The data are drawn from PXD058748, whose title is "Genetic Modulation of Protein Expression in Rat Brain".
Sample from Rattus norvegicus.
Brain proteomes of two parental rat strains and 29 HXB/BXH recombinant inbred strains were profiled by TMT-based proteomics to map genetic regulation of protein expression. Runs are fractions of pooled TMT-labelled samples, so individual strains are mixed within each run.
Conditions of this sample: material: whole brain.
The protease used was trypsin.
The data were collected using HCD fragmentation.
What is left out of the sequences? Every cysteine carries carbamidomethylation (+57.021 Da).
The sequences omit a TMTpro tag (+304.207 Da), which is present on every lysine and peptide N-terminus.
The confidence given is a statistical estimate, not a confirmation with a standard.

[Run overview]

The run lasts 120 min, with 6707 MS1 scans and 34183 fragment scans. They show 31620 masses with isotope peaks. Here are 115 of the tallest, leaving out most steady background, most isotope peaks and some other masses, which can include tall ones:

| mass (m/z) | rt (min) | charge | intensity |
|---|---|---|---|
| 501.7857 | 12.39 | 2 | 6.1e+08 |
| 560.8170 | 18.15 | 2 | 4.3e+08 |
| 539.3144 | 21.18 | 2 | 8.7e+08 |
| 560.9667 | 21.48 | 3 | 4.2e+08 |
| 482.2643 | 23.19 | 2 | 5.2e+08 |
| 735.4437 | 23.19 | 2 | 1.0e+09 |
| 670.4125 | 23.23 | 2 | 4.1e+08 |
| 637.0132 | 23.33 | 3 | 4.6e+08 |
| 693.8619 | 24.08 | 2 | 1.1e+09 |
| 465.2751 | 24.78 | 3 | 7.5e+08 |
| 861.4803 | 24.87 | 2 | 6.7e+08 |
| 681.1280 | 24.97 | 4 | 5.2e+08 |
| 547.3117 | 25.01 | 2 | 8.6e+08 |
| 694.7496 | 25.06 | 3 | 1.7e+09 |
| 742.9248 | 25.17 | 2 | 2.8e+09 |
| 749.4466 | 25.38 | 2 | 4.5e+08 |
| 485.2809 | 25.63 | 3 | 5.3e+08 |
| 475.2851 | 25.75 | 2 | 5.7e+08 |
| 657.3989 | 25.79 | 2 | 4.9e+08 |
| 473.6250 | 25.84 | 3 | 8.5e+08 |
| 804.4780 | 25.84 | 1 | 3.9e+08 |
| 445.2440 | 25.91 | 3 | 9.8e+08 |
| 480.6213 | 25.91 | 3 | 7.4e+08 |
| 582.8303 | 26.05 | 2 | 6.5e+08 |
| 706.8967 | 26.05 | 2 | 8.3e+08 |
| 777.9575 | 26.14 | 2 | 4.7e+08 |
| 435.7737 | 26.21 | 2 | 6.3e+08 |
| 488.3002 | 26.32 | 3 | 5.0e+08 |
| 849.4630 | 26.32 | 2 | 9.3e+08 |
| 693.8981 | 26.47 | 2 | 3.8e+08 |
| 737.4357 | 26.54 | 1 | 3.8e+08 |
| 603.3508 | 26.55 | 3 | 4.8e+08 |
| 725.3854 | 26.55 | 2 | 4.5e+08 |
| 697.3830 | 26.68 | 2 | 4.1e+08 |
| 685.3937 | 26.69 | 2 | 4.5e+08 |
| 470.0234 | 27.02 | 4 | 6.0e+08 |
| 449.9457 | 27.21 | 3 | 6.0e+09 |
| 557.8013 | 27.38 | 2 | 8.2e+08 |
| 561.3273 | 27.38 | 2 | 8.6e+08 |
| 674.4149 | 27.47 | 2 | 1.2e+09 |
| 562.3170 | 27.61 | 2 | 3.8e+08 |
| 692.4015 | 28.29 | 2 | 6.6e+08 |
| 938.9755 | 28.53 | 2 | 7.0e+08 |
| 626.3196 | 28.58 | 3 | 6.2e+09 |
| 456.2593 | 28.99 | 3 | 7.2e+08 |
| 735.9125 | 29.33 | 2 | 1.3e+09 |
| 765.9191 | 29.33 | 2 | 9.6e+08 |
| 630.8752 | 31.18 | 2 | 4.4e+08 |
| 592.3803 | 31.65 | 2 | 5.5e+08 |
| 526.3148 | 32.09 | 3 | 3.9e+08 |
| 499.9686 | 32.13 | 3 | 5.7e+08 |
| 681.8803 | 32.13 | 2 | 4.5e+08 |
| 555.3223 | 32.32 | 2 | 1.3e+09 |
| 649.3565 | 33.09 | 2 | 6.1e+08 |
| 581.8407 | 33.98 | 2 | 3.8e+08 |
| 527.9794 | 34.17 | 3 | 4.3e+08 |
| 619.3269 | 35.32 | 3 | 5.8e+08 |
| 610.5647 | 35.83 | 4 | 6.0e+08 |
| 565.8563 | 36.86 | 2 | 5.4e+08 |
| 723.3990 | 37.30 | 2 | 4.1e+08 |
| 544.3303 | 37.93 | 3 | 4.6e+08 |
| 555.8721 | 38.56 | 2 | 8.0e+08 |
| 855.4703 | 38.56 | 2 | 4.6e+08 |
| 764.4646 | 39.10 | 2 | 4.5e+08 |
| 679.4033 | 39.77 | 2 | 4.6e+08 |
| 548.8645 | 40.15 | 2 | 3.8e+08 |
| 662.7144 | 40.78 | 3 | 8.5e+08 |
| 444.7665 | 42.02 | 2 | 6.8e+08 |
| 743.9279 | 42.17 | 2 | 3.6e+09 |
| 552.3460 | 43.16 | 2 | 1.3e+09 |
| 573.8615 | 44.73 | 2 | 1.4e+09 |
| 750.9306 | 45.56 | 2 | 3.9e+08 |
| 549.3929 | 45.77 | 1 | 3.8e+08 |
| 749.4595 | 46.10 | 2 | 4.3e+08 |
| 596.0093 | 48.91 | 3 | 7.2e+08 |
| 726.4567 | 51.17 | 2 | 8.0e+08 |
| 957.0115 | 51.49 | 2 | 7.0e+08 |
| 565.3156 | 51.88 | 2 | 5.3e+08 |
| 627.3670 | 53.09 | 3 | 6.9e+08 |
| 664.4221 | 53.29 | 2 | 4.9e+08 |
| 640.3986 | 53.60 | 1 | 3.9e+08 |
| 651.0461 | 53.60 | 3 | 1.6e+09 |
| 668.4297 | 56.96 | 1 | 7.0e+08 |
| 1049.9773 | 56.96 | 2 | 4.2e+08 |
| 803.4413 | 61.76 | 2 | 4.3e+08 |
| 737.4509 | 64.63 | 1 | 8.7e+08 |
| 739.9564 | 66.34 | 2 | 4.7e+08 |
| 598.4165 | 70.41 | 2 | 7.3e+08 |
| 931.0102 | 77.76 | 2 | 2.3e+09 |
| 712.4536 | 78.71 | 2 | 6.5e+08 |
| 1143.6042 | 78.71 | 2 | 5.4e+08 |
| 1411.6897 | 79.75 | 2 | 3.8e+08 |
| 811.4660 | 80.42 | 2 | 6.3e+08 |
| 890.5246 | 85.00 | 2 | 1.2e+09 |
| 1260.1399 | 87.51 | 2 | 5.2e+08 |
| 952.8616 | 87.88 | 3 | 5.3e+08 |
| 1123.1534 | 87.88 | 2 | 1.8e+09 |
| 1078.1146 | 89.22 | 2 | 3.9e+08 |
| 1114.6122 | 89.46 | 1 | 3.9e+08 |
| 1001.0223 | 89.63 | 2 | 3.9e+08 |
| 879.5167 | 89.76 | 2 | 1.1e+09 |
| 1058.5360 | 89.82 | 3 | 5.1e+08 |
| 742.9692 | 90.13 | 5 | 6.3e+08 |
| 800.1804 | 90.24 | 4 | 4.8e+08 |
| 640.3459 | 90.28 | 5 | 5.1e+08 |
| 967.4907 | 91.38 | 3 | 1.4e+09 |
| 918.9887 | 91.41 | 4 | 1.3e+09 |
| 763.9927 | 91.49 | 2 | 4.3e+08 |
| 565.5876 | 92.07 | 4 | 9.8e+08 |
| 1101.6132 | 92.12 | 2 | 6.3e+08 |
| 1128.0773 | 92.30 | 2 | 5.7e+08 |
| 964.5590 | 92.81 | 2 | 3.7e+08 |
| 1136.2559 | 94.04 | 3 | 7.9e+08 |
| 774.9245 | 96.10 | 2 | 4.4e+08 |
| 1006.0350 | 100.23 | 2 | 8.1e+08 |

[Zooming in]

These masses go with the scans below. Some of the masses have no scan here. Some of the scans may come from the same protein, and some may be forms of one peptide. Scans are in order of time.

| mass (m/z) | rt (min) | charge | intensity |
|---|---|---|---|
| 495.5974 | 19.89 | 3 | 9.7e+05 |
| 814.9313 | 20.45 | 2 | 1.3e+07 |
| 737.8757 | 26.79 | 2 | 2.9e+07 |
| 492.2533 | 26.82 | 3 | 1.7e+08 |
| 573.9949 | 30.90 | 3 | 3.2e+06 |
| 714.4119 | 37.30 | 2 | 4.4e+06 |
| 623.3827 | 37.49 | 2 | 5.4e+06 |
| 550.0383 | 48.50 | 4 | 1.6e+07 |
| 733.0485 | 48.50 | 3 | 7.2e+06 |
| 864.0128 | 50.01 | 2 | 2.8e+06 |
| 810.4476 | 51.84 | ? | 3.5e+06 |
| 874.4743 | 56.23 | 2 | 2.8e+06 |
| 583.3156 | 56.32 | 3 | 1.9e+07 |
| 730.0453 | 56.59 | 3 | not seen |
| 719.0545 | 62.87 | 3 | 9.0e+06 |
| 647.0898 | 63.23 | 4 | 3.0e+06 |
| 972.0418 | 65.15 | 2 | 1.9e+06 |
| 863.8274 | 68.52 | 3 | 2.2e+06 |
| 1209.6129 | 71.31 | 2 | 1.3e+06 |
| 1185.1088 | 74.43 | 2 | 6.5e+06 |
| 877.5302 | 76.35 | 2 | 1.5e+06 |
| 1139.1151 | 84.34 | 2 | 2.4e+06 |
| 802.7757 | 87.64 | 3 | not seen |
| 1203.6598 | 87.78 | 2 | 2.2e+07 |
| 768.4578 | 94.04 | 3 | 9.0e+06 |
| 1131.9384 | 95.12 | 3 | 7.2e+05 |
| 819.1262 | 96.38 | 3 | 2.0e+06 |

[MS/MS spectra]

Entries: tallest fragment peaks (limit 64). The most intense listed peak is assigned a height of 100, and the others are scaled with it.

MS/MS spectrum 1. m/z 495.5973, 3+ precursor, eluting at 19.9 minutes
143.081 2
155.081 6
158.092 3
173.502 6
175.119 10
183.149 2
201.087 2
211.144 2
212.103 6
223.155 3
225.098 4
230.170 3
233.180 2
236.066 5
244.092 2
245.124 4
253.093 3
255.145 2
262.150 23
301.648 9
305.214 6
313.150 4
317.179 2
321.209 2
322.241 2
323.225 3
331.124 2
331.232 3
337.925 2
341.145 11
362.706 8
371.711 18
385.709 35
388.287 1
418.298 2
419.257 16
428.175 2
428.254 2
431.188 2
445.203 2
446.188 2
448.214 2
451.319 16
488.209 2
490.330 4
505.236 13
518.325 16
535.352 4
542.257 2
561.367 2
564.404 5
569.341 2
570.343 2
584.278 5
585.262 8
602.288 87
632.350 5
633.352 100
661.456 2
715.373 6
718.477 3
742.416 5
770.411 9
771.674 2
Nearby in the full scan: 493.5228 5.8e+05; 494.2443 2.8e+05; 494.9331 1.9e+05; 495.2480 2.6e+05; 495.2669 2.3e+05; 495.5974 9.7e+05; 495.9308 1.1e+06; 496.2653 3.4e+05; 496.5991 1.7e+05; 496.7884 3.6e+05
Peptide: NVDHLPGGESR (almost certain)
Source protein: TBC1 domain family member 1 (Tbc1d1, A0A8I5ZMX5)
Peak annotations:
mz,ion
633.35,b3
602.29,y6
385.71,b4^2+
262.15,y2
419.26,b1
518.33,b2
505.24,y5
341.15,internal PGGE
175.12,y1
770.41,b4
301.65,y6^2+
585.26,y6-NH3
715.37,y7
305.21,intact tag
155.08,internal PG
212.10,internal PGG
584.28,y6-H2O
742.42,a4
245.12,y2-NH3
490.33,a2
225.10,internal DH-CO
158.09,y1-NH3
253.09,internal DH
488.21,y5-NH3
448.21,y4
331.12,internal GGES
431.19,y4-NH3
183.15,internal LP-CO
428.18,internal PGGES
244.09,internal GGE
211.14,internal LP

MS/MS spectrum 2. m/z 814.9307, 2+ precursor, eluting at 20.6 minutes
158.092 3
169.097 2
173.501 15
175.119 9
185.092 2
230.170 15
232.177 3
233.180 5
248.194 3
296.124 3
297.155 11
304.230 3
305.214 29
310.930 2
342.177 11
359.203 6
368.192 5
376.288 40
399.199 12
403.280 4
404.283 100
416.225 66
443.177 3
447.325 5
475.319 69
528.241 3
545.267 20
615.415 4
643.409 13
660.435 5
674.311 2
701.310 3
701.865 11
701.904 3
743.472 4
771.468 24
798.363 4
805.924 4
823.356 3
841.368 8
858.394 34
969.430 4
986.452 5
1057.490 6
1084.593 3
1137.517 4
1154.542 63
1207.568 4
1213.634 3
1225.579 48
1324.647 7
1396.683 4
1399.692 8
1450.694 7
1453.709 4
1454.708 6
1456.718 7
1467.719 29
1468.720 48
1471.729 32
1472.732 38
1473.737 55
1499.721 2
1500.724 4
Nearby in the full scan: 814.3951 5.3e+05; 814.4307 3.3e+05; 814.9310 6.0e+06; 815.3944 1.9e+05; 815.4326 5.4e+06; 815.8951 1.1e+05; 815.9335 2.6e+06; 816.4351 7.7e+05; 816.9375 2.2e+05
Peptide: VAPAQPSEEGPSR (almost certain)
Source protein: Eukaryotic translation initiation factor 4B (Eif4b, Q5RKG9)
Peak annotations:
mz,ion
404.28,b1
475.32,b2
416.23,y4
1154.54,y11
1225.58,y12
376.29,a1
858.39,y8
305.21,intact tag
771.47,b5
545.27,y5
643.41,b4
399.20,y4-NH3
297.16,internal PAQ
342.18,y3-NH3
175.12,y1
841.37,y8-NH3
1057.49,y10
359.20,y3
447.33,a2
368.19,internal APAQ
986.45,y9
1207.57,y12-H2O
1137.52,y11-NH3
743.47,a5
805.92,p-H2O^2+
615.42,a4
969.43,y9-NH3
1084.59,b8
443.18,internal PSEE
158.09,y1-NH3
1213.63,b9
528.24,y5-NH3
185.09,internal PS
674.31,y6
169.10,internal AP

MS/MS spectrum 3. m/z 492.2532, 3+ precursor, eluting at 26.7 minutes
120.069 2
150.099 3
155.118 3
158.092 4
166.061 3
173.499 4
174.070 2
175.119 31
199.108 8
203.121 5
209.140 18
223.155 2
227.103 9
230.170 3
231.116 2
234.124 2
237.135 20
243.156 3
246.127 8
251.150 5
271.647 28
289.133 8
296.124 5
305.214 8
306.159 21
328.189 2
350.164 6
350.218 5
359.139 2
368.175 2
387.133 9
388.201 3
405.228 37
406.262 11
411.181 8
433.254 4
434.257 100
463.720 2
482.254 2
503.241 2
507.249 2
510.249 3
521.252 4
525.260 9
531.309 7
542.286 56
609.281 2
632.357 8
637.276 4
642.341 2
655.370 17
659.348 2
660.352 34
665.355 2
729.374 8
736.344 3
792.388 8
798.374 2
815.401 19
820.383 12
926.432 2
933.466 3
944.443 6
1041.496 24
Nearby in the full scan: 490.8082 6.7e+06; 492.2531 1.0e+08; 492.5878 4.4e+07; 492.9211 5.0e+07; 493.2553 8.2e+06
Peptide: EPECIHVMR (almost certain)
Source protein: Heat shock 70 kDa protein 12A (Hspa12a, A0A8I6A691)
Peak annotations:
mz,ion
434.26,b1
542.29,y4
405.23,y3
660.35,b3
175.12,y1
271.65,y4^2+
1041.50,y8
306.16,y2
237.14,internal HV
815.40,y6
209.14,internal HV-CO
655.37,y5
820.38,b4
406.26,a1
387.13,internal PEC
525.26,y4-NH3
227.10,internal PE
305.21,intact tag
199.11,internal PE-CO
792.39,a4
289.13,y2-NH3
632.36,a3
411.18,internal CIH
531.31,b2
944.44,y7
251.15,internal IH
350.22,internal IHV
203.12,internal VM-CO
637.28,internal PECIH
158.09,y1-NH3
521.25,y8^2+
933.47,b5
388.20,y3-NH3
736.34,internal PECIHV
510.25,internal CIHV
328.19,y5^2+
368.18,internal HVM
231.12,internal VM
223.16,internal IH-CO
798.37,y6-NH3
926.43,y7-H2O
642.34,b3-H2O
463.72,y7-H2O^2+

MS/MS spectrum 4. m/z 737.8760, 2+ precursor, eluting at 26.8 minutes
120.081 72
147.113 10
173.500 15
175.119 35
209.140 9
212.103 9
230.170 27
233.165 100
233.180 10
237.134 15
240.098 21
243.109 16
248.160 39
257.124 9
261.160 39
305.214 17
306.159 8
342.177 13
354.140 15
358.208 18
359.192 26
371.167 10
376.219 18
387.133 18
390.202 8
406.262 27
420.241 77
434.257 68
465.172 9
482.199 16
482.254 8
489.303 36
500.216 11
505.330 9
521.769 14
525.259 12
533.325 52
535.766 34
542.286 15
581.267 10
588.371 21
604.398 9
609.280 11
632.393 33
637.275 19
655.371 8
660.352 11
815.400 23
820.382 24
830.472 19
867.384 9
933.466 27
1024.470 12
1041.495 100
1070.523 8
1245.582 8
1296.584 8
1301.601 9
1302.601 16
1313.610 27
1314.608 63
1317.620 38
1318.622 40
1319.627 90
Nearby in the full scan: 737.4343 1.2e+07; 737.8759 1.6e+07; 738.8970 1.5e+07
Same neutral mass as scan 3, at another charge and at about the same time. Shared peaks include that scan's b4, b5, y1, y2, y4, y5, y6 and y8.
Peptide: EPECIHVMR (almost certain)
Source protein: Heat shock 70 kDa protein 12A (Hspa12a, A0A8I6A691)
Peak annotations:
mz,ion
1041.50,y8
434.26,b1
175.12,y1
535.77,b6^2+
933.47,b5
406.26,a1
820.38,b4
815.40,y6
637.28,internal PECIH
387.13,internal PEC
305.21,intact tag
542.29,y4
1024.47,y8-NH3
525.26,y4-NH3
660.35,b3
500.22,internal PECI
306.16,y2
1070.52,b6
655.37,y5

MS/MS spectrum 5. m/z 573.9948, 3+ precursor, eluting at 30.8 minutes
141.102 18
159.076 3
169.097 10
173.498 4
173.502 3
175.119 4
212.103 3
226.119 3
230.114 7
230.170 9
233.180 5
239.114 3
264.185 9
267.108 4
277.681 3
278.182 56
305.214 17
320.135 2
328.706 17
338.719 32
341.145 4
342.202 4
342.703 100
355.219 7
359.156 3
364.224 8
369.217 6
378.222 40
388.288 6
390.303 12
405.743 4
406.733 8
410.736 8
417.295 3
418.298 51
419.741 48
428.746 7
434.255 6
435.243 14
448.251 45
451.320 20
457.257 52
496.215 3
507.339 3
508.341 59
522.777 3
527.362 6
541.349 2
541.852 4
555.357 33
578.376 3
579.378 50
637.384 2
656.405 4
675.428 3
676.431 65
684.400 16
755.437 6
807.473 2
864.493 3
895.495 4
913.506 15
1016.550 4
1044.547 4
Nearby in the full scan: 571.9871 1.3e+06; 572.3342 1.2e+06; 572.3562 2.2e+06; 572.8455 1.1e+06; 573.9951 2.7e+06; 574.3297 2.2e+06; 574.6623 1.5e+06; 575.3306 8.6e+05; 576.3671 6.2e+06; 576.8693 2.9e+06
Peptide: IHEATGMPAGK (almost certain)
Source protein: Splicing factor 3A subunit 1 (Sf3a1, D3ZQM0)
Peak annotations:
mz,ion
342.70,b3^2+
676.43,y4
508.34,y2
278.18,b2^2+
457.26,b6^2+
418.30,b1
579.38,y3
419.74,b5-H2O^2+
448.25,b6-H2O^2+
378.22,b4^2+
555.36,b2
338.72,y4^2+
451.32,y1
141.10,internal PA-CO
305.21,intact tag
684.40,b3
913.51,b6
390.30,a1
169.10,internal PA
428.75,b5^2+
230.11,internal ATG
527.36,a2
755.44,b4
369.22,b4-H2O^2+
656.41,a3
1016.55,a7
267.11,internal HE
895.50,b6-H2O
1044.55,b7
212.10,internal ATG-H2O
522.78,b7^2+
226.12,internal PAG
239.11,internal HE-CO
159.08,internal TG
864.49,y6
359.16,internal EATG
807.47,y5

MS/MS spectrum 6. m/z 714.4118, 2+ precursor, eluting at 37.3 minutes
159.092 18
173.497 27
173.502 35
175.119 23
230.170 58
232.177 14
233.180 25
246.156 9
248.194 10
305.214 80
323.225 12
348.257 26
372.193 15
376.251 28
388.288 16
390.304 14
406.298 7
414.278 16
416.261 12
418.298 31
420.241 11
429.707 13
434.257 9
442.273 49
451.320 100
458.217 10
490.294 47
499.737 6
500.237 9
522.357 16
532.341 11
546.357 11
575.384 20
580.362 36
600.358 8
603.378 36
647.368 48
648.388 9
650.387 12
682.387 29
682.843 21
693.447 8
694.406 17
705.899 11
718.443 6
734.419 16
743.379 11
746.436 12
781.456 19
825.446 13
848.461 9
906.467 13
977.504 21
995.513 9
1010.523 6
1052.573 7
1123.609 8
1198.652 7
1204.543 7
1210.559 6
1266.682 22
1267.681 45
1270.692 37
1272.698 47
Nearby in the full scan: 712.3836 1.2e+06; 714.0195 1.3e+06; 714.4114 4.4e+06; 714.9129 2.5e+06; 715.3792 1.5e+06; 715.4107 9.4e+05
Peptide: ANIMNEK (almost certain)
Source protein: Sodium-dependent neutral amino acid transporter SLC6A17 (Slc6a17, P31662)
Peak annotations:
mz,ion
451.32,y1
305.21,intact tag
490.29,b2
603.38,b3
580.36,y2
376.25,b1
348.26,a1
977.50,b6
575.38,a3
694.41,y3
734.42,b4
825.45,y4
705.90,p-NH3^2+
848.46,b5
1052.57,y6

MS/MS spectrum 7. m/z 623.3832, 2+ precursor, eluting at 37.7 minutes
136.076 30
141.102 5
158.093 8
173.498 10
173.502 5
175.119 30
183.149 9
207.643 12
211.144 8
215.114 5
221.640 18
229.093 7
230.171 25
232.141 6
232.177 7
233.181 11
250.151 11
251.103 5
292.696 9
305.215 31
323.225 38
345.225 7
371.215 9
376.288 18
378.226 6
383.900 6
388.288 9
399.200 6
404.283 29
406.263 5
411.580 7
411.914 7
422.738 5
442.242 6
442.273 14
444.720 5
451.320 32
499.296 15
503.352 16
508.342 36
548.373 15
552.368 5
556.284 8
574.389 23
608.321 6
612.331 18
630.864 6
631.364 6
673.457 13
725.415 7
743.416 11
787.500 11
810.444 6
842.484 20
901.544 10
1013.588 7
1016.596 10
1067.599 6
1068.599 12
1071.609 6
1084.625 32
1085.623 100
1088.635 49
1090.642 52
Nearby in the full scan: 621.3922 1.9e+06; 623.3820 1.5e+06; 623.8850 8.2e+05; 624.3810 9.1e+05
Peptide: VVAVNNIGR (almost certain)
Source protein: protein-tyrosine-phosphatase (Ptprd, A0ABK0LD14)
Peak annotations:
mz,ion
305.22,intact tag
175.12,y1
404.28,b1
574.39,b3
842.48,y8
376.29,a1
503.35,b2
673.46,b4
743.42,y7
787.50,b5
901.54,b6
556.28,y5-NH3
158.09,y1-NH3
345.23,y3
442.24,y4-NH3
399.20,internal AVNN
232.14,y2
215.11,y2-NH3

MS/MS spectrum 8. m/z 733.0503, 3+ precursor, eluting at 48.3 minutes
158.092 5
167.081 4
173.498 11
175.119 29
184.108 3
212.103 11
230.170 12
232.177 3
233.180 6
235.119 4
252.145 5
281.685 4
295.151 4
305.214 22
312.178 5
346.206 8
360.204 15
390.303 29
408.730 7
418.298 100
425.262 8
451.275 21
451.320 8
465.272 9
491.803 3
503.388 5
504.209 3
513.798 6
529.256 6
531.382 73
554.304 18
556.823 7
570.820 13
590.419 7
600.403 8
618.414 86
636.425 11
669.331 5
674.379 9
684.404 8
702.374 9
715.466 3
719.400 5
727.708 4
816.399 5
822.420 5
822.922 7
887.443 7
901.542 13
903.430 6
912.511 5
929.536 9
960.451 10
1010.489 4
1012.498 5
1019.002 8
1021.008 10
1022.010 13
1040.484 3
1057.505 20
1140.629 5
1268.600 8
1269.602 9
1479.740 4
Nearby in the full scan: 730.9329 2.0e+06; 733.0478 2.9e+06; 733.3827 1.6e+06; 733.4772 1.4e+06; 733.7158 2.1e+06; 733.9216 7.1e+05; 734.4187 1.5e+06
Peptide: REEPLPNPGSFDELHR (almost certain)
Source protein: Mitochondrial import receptor subunit TOM40B (Tomm40l, A4F267)
Peak annotations:
mz,ion
175.12,y1
305.21,intact tag
1057.51,y9
554.30,y4
360.20,b3^2+
901.54,a5
570.82,b7^2+
960.45,y8
1269.60,y11 isotope
702.37,b3-NH3
929.54,b5
465.27,b5^2+
425.26,y3
1268.60,y11
408.73,b4^2+
822.92,b12^2+ isotope
529.26,y9^2+
903.43,y7
513.80,b6^2+
719.40,b3
822.42,b12^2+
912.51,b5-NH3
312.18,y2
816.40,y6
669.33,y5
158.09,y1-NH3
1140.63,b7
295.15,y2-NH3
1040.48,y9-NH3
504.21,internal PGSFD

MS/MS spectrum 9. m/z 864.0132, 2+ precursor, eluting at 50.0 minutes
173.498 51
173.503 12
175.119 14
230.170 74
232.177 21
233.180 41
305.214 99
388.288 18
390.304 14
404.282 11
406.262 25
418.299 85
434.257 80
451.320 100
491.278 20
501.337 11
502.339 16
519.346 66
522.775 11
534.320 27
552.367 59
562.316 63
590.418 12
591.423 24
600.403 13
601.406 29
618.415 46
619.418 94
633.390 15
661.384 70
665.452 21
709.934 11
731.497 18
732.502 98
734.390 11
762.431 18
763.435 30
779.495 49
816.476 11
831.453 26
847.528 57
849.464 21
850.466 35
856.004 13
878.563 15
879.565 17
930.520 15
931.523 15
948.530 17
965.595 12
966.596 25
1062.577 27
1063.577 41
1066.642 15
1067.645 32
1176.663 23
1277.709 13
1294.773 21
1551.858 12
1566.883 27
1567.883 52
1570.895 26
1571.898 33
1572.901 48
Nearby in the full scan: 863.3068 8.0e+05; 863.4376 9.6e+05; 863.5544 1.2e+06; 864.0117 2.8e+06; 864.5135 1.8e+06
Peptide: EGAVTSVNLTK (almost certain)
Source protein: Aminoacylase-1A (Acy1a, Q6AYS7)
Peak annotations:
mz,ion
451.32,y1
305.21,intact tag
434.26,b1
661.38,b4
562.32,b3
552.37,y2
779.50,y4
534.32,a3
1062.58,b8
831.45,b6-H2O
406.26,a1
665.45,y3
849.46,b6
491.28,b2
762.43,b5
948.53,b7
1066.64,y7
878.56,y5
931.52,b7-H2O isotope
633.39,a4
930.52,b7-H2O
965.60,y6

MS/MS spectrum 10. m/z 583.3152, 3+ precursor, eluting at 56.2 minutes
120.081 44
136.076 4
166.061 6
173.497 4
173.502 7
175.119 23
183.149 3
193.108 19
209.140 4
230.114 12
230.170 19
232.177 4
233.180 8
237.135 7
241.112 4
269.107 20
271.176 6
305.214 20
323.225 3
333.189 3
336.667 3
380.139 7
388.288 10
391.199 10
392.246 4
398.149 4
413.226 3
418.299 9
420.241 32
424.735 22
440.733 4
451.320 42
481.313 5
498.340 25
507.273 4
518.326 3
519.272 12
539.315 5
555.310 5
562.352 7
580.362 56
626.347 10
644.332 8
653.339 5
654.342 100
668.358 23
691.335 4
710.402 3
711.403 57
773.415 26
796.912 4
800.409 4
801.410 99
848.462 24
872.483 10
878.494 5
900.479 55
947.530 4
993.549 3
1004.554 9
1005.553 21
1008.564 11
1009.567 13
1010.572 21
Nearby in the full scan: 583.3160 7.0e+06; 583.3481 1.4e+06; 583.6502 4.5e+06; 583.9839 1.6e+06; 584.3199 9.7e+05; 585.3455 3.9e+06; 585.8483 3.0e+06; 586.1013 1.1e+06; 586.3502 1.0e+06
Peptide: DYAFVHMEK (almost certain)
Source protein: RNA-binding protein 14 (Rbm14, M0R9Q1)
Peak annotations:
mz,ion
654.34,b3
801.41,b4
711.40,y3
580.36,y2
900.48,b5
120.08,Imm-F
451.32,y1
420.24,b1
773.42,a4
848.46,y4
424.74,y4^2+
305.21,intact tag
269.11,internal HM
519.27,b6^2+
626.35,a3
872.48,a5
562.35,y2-H2O
237.14,internal VH
380.14,internal HME-H2O
555.31,a2
392.25,a1
947.53,y5
136.08,Imm-Y
241.11,internal HM-CO
398.15,internal HME
209.14,internal VH-CO

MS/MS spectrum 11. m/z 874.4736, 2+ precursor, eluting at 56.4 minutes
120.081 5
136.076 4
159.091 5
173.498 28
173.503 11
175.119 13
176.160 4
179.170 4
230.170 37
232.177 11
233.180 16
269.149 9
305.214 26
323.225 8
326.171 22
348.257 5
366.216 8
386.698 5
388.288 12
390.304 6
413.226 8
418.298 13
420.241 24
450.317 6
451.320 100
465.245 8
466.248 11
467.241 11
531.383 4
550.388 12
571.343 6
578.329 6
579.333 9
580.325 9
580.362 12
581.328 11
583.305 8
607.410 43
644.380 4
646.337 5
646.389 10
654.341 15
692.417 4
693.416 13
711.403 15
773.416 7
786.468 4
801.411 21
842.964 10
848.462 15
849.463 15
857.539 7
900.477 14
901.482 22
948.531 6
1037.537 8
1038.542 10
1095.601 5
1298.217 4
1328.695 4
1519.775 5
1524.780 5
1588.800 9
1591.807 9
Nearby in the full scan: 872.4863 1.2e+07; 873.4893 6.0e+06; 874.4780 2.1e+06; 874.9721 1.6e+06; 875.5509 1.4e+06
Same neutral mass as scan 10, in a different charge state and at about the same time. The peaks in common include that scan's b1, b3, b4, b5, y1, y2, y3 and y4.
Peptide: DYAFVHMEK (almost certain)
Source protein: RNA-binding protein 14 (Rbm14, M0R9Q1)
Peak annotations:
mz,ion
451.32,y1
305.21,intact tag
420.24,b1
801.41,b4
849.46,y4 isotope
711.40,y3
848.46,y4
654.34,b3
900.48,b5
580.36,y2
1038.54,b6 isotope
583.31,b2
1037.54,b6
773.42,a4
120.08,Imm-F
136.08,Imm-Y
1328.70,y8

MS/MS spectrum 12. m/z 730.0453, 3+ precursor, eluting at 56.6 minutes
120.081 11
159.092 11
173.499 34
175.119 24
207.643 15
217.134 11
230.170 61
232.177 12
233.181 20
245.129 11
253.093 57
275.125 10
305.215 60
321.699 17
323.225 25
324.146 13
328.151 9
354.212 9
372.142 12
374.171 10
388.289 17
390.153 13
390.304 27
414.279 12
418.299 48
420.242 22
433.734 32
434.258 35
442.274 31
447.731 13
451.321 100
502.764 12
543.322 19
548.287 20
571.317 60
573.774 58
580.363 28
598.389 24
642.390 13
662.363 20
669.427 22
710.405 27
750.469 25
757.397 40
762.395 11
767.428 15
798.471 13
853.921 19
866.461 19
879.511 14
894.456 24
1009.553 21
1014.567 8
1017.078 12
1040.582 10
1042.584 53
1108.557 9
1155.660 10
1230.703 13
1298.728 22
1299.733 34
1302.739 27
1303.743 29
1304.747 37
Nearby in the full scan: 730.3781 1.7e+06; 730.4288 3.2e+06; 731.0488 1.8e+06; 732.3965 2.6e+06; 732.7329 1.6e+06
Peptide: EHWHHDPFEAFK (almost certain)
Source protein: Aminoacylase-1A (Acy1a, Q6AYS7)
Peak annotations:
mz,ion
451.32,y1
571.32,b2
305.22,intact tag
573.77,b6^2+
1042.58,y6
757.40,b3
434.26,b1
598.39,y2
894.46,b4
669.43,y3
866.46,a4
543.32,a2
447.73,b4^2+
798.47,y4
390.15,internal HHD
120.08,Imm-F
159.09,Imm-W
374.17,internal PFE

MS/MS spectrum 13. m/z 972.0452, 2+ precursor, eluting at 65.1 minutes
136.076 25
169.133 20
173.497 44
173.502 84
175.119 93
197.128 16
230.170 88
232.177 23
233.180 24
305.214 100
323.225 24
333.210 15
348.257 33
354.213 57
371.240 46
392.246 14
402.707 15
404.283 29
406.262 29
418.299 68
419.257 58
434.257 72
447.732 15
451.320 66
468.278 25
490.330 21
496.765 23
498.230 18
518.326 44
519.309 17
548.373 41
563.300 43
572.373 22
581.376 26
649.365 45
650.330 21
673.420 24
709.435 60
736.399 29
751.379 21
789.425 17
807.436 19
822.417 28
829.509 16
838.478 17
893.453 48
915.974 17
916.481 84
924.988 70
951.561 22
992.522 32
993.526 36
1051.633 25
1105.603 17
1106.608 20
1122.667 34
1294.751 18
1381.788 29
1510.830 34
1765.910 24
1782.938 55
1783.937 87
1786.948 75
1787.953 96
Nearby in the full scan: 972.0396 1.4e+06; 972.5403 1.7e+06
Peptide: EESTAAVLEQPIPVR (almost certain)
Source protein: Exosome complex component 10 (Exosc10, D4A1X2)
Peak annotations:
mz,ion
305.21,intact tag
175.12,y1
434.26,b1
709.44,y6
354.21,y3-NH3
893.45,b6
371.24,y3
563.30,b2
993.53,b7 isotope
992.52,b7
406.26,a1
822.42,b5
581.38,y5
951.56,y8
650.33,b3
751.38,b4
1106.61,b8 isotope
1105.60,b8
838.48,y7

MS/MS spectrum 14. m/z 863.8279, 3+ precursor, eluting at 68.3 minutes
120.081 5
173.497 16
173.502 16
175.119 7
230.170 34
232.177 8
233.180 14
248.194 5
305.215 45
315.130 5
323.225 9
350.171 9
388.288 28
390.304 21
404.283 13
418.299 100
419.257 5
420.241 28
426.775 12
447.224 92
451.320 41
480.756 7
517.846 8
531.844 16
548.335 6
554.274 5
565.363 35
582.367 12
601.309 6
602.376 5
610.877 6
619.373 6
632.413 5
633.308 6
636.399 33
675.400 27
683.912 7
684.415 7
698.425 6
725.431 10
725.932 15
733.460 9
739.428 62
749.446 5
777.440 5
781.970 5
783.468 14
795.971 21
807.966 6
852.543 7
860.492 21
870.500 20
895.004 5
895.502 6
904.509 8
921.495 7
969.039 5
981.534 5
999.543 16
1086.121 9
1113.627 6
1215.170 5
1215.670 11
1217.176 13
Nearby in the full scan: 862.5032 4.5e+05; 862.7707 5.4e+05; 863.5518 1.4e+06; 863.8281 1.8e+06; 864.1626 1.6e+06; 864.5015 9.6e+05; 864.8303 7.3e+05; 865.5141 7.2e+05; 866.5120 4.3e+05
Peptide: DKPLTGEQIESFANK (almost certain)
Source protein: THO complex subunit 1 (Thoc1, A0ABK0LAE4)
Peak annotations:
mz,ion
739.43,b8^2+
305.22,intact tag
451.32,y1
565.36,y2
636.40,y3
420.24,b1
675.40,b7^2+
795.97,b9^2+
860.49,b10^2+
870.50,y5
531.84,b4^2+
999.54,y6
783.47,y4
582.37,b5^2+
426.78,b2^2+
852.54,b2
895.50,b11-NH3^2+
548.34,y2-NH3
619.37,y3-NH3
610.88,b6^2+
120.08,Imm-F
981.53,y6-H2O
895.00,b11-H2O^2+
315.13,internal GEQ

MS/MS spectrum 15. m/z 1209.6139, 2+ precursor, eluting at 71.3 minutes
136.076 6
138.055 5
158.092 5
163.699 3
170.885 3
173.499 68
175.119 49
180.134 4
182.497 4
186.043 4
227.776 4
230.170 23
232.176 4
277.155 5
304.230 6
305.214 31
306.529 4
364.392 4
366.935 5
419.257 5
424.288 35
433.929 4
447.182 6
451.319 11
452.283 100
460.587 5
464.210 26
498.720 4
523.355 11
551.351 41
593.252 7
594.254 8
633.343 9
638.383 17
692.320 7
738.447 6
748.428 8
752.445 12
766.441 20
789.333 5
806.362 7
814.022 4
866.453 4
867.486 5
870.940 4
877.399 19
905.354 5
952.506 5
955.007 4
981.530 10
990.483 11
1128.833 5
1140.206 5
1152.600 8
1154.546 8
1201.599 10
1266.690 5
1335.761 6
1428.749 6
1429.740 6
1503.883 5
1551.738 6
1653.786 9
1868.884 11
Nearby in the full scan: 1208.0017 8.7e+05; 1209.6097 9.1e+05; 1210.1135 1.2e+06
Peptide: FVSQTNGNLYIANVESSDR (almost certain)
Source protein: Contactin-1 (Cntn1, Q63198)
Peak annotations:
mz,ion
452.28,b1
175.12,y1
551.35,b2
424.29,a1
305.21,intact tag
464.21,y4
766.44,b4
877.40,y8
638.38,b3
523.36,a2
990.48,y9
981.53,b6
1152.60,b8
748.43,b4-H2O
692.32,y6
806.36,y7
593.25,y5
1429.74,b10 isotope
1551.74,y14
738.45,a4
447.18,y4-NH3
136.08,Imm-Y
1428.75,b10
867.49,b5
789.33,y7-NH3
158.09,y1-NH3
277.16,internal LY

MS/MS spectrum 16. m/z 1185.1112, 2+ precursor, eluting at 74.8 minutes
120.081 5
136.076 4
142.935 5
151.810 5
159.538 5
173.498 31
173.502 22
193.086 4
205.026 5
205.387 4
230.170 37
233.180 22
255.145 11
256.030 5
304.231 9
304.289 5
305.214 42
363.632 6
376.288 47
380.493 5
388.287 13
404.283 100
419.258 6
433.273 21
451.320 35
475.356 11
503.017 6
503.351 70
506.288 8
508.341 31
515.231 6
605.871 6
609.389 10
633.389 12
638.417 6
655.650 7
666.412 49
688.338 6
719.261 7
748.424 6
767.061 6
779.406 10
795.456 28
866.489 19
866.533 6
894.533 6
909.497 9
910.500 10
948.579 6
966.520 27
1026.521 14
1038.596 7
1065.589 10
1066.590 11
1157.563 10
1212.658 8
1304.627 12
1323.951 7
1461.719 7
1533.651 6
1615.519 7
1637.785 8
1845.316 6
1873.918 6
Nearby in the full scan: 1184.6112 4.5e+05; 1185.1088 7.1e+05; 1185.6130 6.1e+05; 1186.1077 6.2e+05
Peptide: VVYENGVFMCAEGTGK (almost certain)
Source protein: Dihydropyrimidinase-related protein 5 (Dpysl5, Q9JHU0)
Peak annotations:
mz,ion
404.28,b1
503.35,b2
666.41,b3
376.29,a1
305.21,intact tag
451.32,y1
508.34,y2
795.46,b4
966.52,b6
866.49,y6
1026.52,y7
1304.63,y9
1066.59,b7 isotope
475.36,a2
1157.56,y8
910.50,b5 isotope
609.39,y3
1065.59,b7
909.50,b5
1212.66,b8
638.42,a3
120.08,Imm-F
136.08,Imm-Y

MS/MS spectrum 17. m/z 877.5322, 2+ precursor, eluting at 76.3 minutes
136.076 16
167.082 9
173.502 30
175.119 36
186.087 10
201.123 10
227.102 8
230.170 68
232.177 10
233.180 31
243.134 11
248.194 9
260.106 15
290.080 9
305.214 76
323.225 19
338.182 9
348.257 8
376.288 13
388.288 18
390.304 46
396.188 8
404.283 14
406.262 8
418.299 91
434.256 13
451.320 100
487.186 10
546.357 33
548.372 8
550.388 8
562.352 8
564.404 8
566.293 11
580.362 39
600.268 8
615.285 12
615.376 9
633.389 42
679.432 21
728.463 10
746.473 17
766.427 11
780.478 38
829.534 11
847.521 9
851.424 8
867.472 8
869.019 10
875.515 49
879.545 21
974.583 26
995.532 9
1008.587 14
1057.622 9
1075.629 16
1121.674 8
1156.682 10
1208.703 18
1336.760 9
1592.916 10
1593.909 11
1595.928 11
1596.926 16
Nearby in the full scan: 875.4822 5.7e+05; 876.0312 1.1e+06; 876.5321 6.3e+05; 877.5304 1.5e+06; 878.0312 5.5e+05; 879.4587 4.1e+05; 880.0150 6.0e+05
Peptide: IQSLEVTVEK (almost certain)
Source protein: TBC1 domain family member 1 (Tbc1d1, A0A8I5ZMX5)
Peak annotations:
mz,ion
451.32,y1
418.30,b1
305.21,intact tag
875.52,b5
390.30,a1
633.39,b3
580.36,y2
780.48,y4
546.36,b2
974.58,b6
679.43,y3
879.55,y5
1208.70,y8
746.47,b4
1075.63,b7
1008.59,y6
243.13,internal LE
869.02,p-NH3^2+
1156.68,b8-H2O
201.12,internal SL
728.46,b4-H2O
1057.62,b7-H2O
847.52,a5
615.38,b3-H2O
1336.76,y9
1121.67,y7
562.35,y2-H2O

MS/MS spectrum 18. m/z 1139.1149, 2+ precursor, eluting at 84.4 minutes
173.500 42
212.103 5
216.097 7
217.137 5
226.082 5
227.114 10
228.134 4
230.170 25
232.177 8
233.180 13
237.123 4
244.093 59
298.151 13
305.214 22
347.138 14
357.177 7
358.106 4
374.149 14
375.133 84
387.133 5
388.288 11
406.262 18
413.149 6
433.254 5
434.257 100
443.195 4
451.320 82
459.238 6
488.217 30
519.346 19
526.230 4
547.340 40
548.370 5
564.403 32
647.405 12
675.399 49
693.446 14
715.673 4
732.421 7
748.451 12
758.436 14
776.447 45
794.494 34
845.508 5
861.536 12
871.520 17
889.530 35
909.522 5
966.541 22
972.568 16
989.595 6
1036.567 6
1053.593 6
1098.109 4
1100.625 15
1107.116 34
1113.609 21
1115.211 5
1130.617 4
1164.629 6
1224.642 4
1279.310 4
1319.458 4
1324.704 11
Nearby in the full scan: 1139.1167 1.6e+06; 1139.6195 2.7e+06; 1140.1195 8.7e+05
Peptide: EIQTLM[+15.9949]QFGDTEIK (almost certain)
Source protein: Heat shock 70 kDa protein 12A (Hspa12a, A0A8I6A691)
Peak annotations:
mz,ion
434.26,b1
451.32,y1
675.40,b3
776.45,b4
547.34,b2
889.53,b5
794.49,y4
1107.12,p-CH4SO^2+
564.40,y2
305.21,intact tag
966.54,y6
1113.61,y7
519.35,a2
406.26,a1
871.52,b5-H2O
972.57,b6-CH4SO
1100.63,b7-CH4SO
693.45,y3
758.44,b4-H2O
647.41,a3
861.54,a5
748.45,a4
1324.70,y9-CH4SO
1036.57,b6
1164.63,b7
909.52,y5
1224.64,y8-NH3

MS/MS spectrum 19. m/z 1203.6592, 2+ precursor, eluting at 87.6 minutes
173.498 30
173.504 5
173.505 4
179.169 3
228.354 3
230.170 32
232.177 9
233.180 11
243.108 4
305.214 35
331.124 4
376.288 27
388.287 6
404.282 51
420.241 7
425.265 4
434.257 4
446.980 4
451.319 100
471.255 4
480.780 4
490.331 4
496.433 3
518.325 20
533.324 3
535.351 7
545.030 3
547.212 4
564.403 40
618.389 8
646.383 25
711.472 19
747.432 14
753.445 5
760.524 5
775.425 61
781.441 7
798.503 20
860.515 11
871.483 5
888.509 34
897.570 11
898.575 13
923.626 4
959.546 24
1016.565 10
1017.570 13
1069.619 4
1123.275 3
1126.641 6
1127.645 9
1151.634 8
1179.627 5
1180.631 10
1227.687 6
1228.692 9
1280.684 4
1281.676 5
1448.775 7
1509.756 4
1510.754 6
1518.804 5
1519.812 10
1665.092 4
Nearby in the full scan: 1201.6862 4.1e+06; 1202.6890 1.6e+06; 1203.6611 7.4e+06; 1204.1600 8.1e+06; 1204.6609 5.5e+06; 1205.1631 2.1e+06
Peptide: VNQELAGYTGGDVSFIK (almost certain)
Source protein: Sorting and assembly machinery component 50 homolog (Samm50, Q6AXV4)
Peak annotations:
mz,ion
451.32,y1
775.43,b4
404.28,b1
564.40,y2
305.21,intact tag
888.51,b5
376.29,a1
646.38,b3
959.55,b6
798.50,y4
518.33,b2
711.47,y3
747.43,a4
1017.57,b7 isotope
898.58,y5 isotope
897.57,y5
860.52,a5
1016.57,b7
1228.69,y9 isotope
618.39,a3
1151.63,a8
1510.75,b12 isotope
1126.64,y8
1227.69,y9
1518.80,y12
1179.63,b8
871.48,b5-NH3
243.11,internal NQ
1069.62,y7
1509.76,b12
1280.68,b9
490.33,a2
331.12,internal TGGD

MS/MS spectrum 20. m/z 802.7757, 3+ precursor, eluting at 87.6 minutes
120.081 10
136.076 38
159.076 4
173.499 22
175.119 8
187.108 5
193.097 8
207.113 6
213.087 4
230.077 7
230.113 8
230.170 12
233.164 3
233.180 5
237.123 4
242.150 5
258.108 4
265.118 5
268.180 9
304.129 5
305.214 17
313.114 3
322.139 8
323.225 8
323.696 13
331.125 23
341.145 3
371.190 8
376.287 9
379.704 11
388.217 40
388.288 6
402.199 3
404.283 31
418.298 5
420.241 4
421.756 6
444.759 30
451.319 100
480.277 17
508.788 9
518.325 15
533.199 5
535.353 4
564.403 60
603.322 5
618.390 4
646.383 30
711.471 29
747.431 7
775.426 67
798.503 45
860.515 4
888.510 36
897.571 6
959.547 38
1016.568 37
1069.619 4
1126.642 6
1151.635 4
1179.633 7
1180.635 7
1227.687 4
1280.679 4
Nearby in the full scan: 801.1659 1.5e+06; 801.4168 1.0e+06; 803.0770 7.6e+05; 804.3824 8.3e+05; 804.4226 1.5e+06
Same neutral mass as scan 19, in a different charge state and at about the same time. Recurring here: scan 19's y1, y2, y3, y4, y5, y7, y8 and y9.
Peptide: VNQELAGYTGGDVSFIK (almost certain)
Source protein: Sorting and assembly machinery component 50 homolog (Samm50, Q6AXV4)
Peak annotations:
mz,ion
451.32,y1
775.43,b4
564.40,y2
798.50,y4
959.55,b6
136.08,Imm-Y
1016.57,b7
888.51,b5
404.28,b1
646.38,b3
711.47,y3
331.13,internal TGGD
305.21,intact tag
518.33,b2
120.08,Imm-F
376.29,a1
322.14,internal GYT
230.11,internal QE-CO
371.19,internal QEL
747.43,a4
1180.64,b8 isotope
1179.63,b8
230.08,internal GGD
897.57,y5
1126.64,y8
304.13,internal GYT-H2O
242.15,internal LAG
265.12,internal YT
187.11,internal VS
860.52,a5
1227.69,y9
618.39,a3
258.11,internal QE
1151.64,a8
1069.62,y7
1280.68,b9
237.12,internal YT-CO
159.08,internal TG

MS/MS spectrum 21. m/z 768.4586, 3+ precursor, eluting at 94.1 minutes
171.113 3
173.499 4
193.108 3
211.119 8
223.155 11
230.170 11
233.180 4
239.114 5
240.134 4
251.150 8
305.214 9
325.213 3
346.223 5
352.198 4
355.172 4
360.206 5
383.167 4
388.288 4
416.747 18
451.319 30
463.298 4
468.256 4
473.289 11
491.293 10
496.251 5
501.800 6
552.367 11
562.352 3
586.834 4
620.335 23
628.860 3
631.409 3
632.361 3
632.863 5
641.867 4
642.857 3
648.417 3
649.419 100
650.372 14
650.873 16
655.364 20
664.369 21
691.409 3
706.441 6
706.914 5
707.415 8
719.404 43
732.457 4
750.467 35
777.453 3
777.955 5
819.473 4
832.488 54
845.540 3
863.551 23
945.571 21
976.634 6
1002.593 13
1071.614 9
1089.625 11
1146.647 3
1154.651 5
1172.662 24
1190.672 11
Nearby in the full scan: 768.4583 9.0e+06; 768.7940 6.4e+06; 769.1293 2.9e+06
Peptide: WEVLIGSTHILTPTK (almost certain)
Source protein: a variant or close relative of Syntaxin-binding protein 1 (Stxbp1, P61765)
Peak annotations:
mz,ion
649.42,y3
832.49,b4
719.40,b3
750.47,y4
451.32,y1
1172.66,b8-H2O
863.55,y5
620.34,b2
945.57,b5
664.37,b9^2+
655.36,b9-H2O^2+
1002.59,b6
1190.67,b8
223.16,internal HI-CO
552.37,y2
1089.63,b7
491.29,b1
305.21,intact tag
1071.61,b7-H2O
211.12,internal TH-CO
251.15,internal HI
976.63,y6
239.11,internal TH
777.96,b11^2+ isotope
463.30,a1
383.17,internal GSTH
732.46,y4-H2O
352.20,internal THI
171.11,internal IG
631.41,y3-H2O
691.41,a3
845.54,y5-H2O
325.21,y3^2+
777.45,b11^2+

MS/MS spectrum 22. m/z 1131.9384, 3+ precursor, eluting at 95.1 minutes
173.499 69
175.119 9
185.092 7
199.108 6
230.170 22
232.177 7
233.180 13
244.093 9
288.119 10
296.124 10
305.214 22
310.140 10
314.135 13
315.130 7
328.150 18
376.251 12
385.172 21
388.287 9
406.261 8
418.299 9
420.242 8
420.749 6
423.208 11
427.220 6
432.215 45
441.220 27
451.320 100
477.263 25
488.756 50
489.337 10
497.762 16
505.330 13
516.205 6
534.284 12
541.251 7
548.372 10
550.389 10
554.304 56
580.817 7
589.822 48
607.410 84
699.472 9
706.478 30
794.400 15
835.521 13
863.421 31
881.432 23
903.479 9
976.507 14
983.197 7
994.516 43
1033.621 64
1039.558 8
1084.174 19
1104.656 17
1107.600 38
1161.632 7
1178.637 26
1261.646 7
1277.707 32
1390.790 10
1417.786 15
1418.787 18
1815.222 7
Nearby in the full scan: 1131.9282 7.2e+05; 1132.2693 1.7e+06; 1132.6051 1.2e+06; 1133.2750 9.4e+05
Peptide: GDGPYSLIAVINSAQDAPSEAPTEVGVK (almost certain)
Source protein: Contactin-1 (Cntn1, Q63198)
Peak annotations:
mz,ion
451.32,y1
607.41,y3
1033.62,y7
994.52,b7
1107.60,b8
1277.71,b10
863.42,b6-H2O
706.48,y4
1178.64,b9
477.26,b2
881.43,b6
305.21,intact tag
385.17,internal APSE
328.15,internal PTE
1418.79,y11 isotope
1104.66,y8
1417.79,y11
794.40,b5
976.51,b7-H2O
314.14,internal PSE
835.52,y5
534.28,b3
310.14,internal PTE-H2O
550.39,y2
1390.79,b11
288.12,internal SEA
296.12,internal PSE-H2O
244.09,internal QD
185.09,internal PS
315.13,internal AQD
427.22,internal PTEV
199.11,internal PT

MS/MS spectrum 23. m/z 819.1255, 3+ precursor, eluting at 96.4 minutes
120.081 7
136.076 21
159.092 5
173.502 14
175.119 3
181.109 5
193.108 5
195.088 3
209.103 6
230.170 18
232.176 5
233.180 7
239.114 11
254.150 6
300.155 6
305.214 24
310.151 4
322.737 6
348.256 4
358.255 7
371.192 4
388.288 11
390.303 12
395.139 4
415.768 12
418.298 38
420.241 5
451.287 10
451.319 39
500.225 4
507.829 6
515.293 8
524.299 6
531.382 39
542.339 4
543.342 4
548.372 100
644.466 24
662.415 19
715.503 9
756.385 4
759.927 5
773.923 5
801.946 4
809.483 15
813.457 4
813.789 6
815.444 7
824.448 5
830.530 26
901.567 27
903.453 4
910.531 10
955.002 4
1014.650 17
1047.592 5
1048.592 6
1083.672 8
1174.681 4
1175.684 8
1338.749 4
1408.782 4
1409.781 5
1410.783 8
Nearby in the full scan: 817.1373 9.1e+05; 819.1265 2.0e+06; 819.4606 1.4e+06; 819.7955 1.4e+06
Peptide: LILADALCYAHTFNPK (almost certain)
Source protein: Cytosol aminopeptidase (Lap3, Q68FS4)
Peak annotations:
mz,ion
548.37,y2
531.38,b2
451.32,y1
418.30,b1
901.57,b6
830.53,b5
644.47,b3
305.21,intact tag
136.08,Imm-Y
662.42,y3
1014.65,b7
809.48,y4
390.30,a1
239.11,internal HT
910.53,y5
715.50,b4
515.29,y6-H2O^2+
1410.78,b10 2nd isotope
120.08,Imm-F
524.30,y6^2+
813.79,p-NH3^3+ isotope
300.16,internal LAD
209.10,internal AH
1048.59,y6 isotope
1409.78,b10 isotope
1047.59,y6
181.11,internal AH-CO
1408.78,b10
395.14,internal CYA
310.15,internal AHT
1174.68,b8
500.23,internal HTFN
371.19,internal LADA
813.46,p-NH3^3+

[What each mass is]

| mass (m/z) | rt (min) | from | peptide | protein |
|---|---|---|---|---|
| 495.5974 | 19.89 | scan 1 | NVDHLPGGESR | Tbc1d1 |
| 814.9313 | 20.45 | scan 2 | VAPAQPSEEGPSR | Eif4b |
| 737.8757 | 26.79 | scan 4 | EPECIHVMR | Hspa12a |
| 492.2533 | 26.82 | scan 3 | EPECIHVMR | Hspa12a |
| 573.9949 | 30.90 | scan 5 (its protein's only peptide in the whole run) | IHEATGMPAGK | Sf3a1 (rests on one peptide) |
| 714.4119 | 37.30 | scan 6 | ANIMNEK | Slc6a17 |
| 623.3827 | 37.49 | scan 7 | VVAVNNIGR | Ptprd |
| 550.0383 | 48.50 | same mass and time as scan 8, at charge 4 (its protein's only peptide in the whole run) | REEPLPNPGSFDELHR | Tomm40l (rests on one peptide) |
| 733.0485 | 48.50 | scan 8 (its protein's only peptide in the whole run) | REEPLPNPGSFDELHR | Tomm40l (rests on one peptide) |
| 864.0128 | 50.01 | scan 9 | EGAVTSVNLTK | Acy1a |
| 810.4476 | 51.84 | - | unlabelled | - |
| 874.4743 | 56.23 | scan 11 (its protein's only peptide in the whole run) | DYAFVHMEK | Rbm14 (rests on one peptide) |
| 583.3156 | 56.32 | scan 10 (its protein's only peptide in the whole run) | DYAFVHMEK | Rbm14 (rests on one peptide) |
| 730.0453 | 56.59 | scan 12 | EHWHHDPFEAFK | Acy1a |
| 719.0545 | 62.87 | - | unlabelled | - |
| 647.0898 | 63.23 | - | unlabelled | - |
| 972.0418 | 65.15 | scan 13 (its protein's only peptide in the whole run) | EESTAAVLEQPIPVR | Exosc10 (rests on one peptide) |
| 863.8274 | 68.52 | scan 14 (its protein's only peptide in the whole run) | DKPLTGEQIESFANK | Thoc1 (rests on one peptide) |
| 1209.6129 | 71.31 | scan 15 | FVSQTNGNLYIANVESSDR | Cntn1 |
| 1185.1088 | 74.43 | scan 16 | VVYENGVFMCAEGTGK | Dpysl5 |
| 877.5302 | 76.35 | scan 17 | IQSLEVTVEK | Tbc1d1 |
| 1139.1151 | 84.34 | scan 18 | EIQTLM[+15.9949]QFGDTEIK | Hspa12a |
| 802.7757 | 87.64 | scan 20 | VNQELAGYTGGDVSFIK | Samm50 |
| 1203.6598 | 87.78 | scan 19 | VNQELAGYTGGDVSFIK | Samm50 |
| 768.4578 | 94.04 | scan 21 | WEVLIGSTHILTPTK | a variant or close relative of Stxbp1 |
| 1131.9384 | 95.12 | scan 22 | GDGPYSLIAVINSAQDAPSEAPTEVGVK | Cntn1 |
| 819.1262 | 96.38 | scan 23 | LILADALCYAHTFNPK | Lap3 |

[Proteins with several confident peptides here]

- Scans 1 and 17: 2 peptides of TBC1 domain family member 1 (Tbc1d1, A0A8I5ZMX5). These scans cover residues 631-641 and 1197-1206 of its 1257 residues.
- Scans 3, 4 and 18: 2 peptides of Heat shock 70 kDa protein 12A (Hspa12a, A0A8I6A691). These scans cover residues 93-101 and 657-670 of its 691 residues.
- Scans 9 and 12: 2 peptides of Aminoacylase-1A (Acy1a, Q6AYS7). These scans cover residues 89-100 and 245-255 of its 408 residues.
- Scans 15 and 22: 2 peptides of Contactin-1 (Cntn1, Q63198). These scans cover residues 188-206 and 793-820 of its 1021 residues.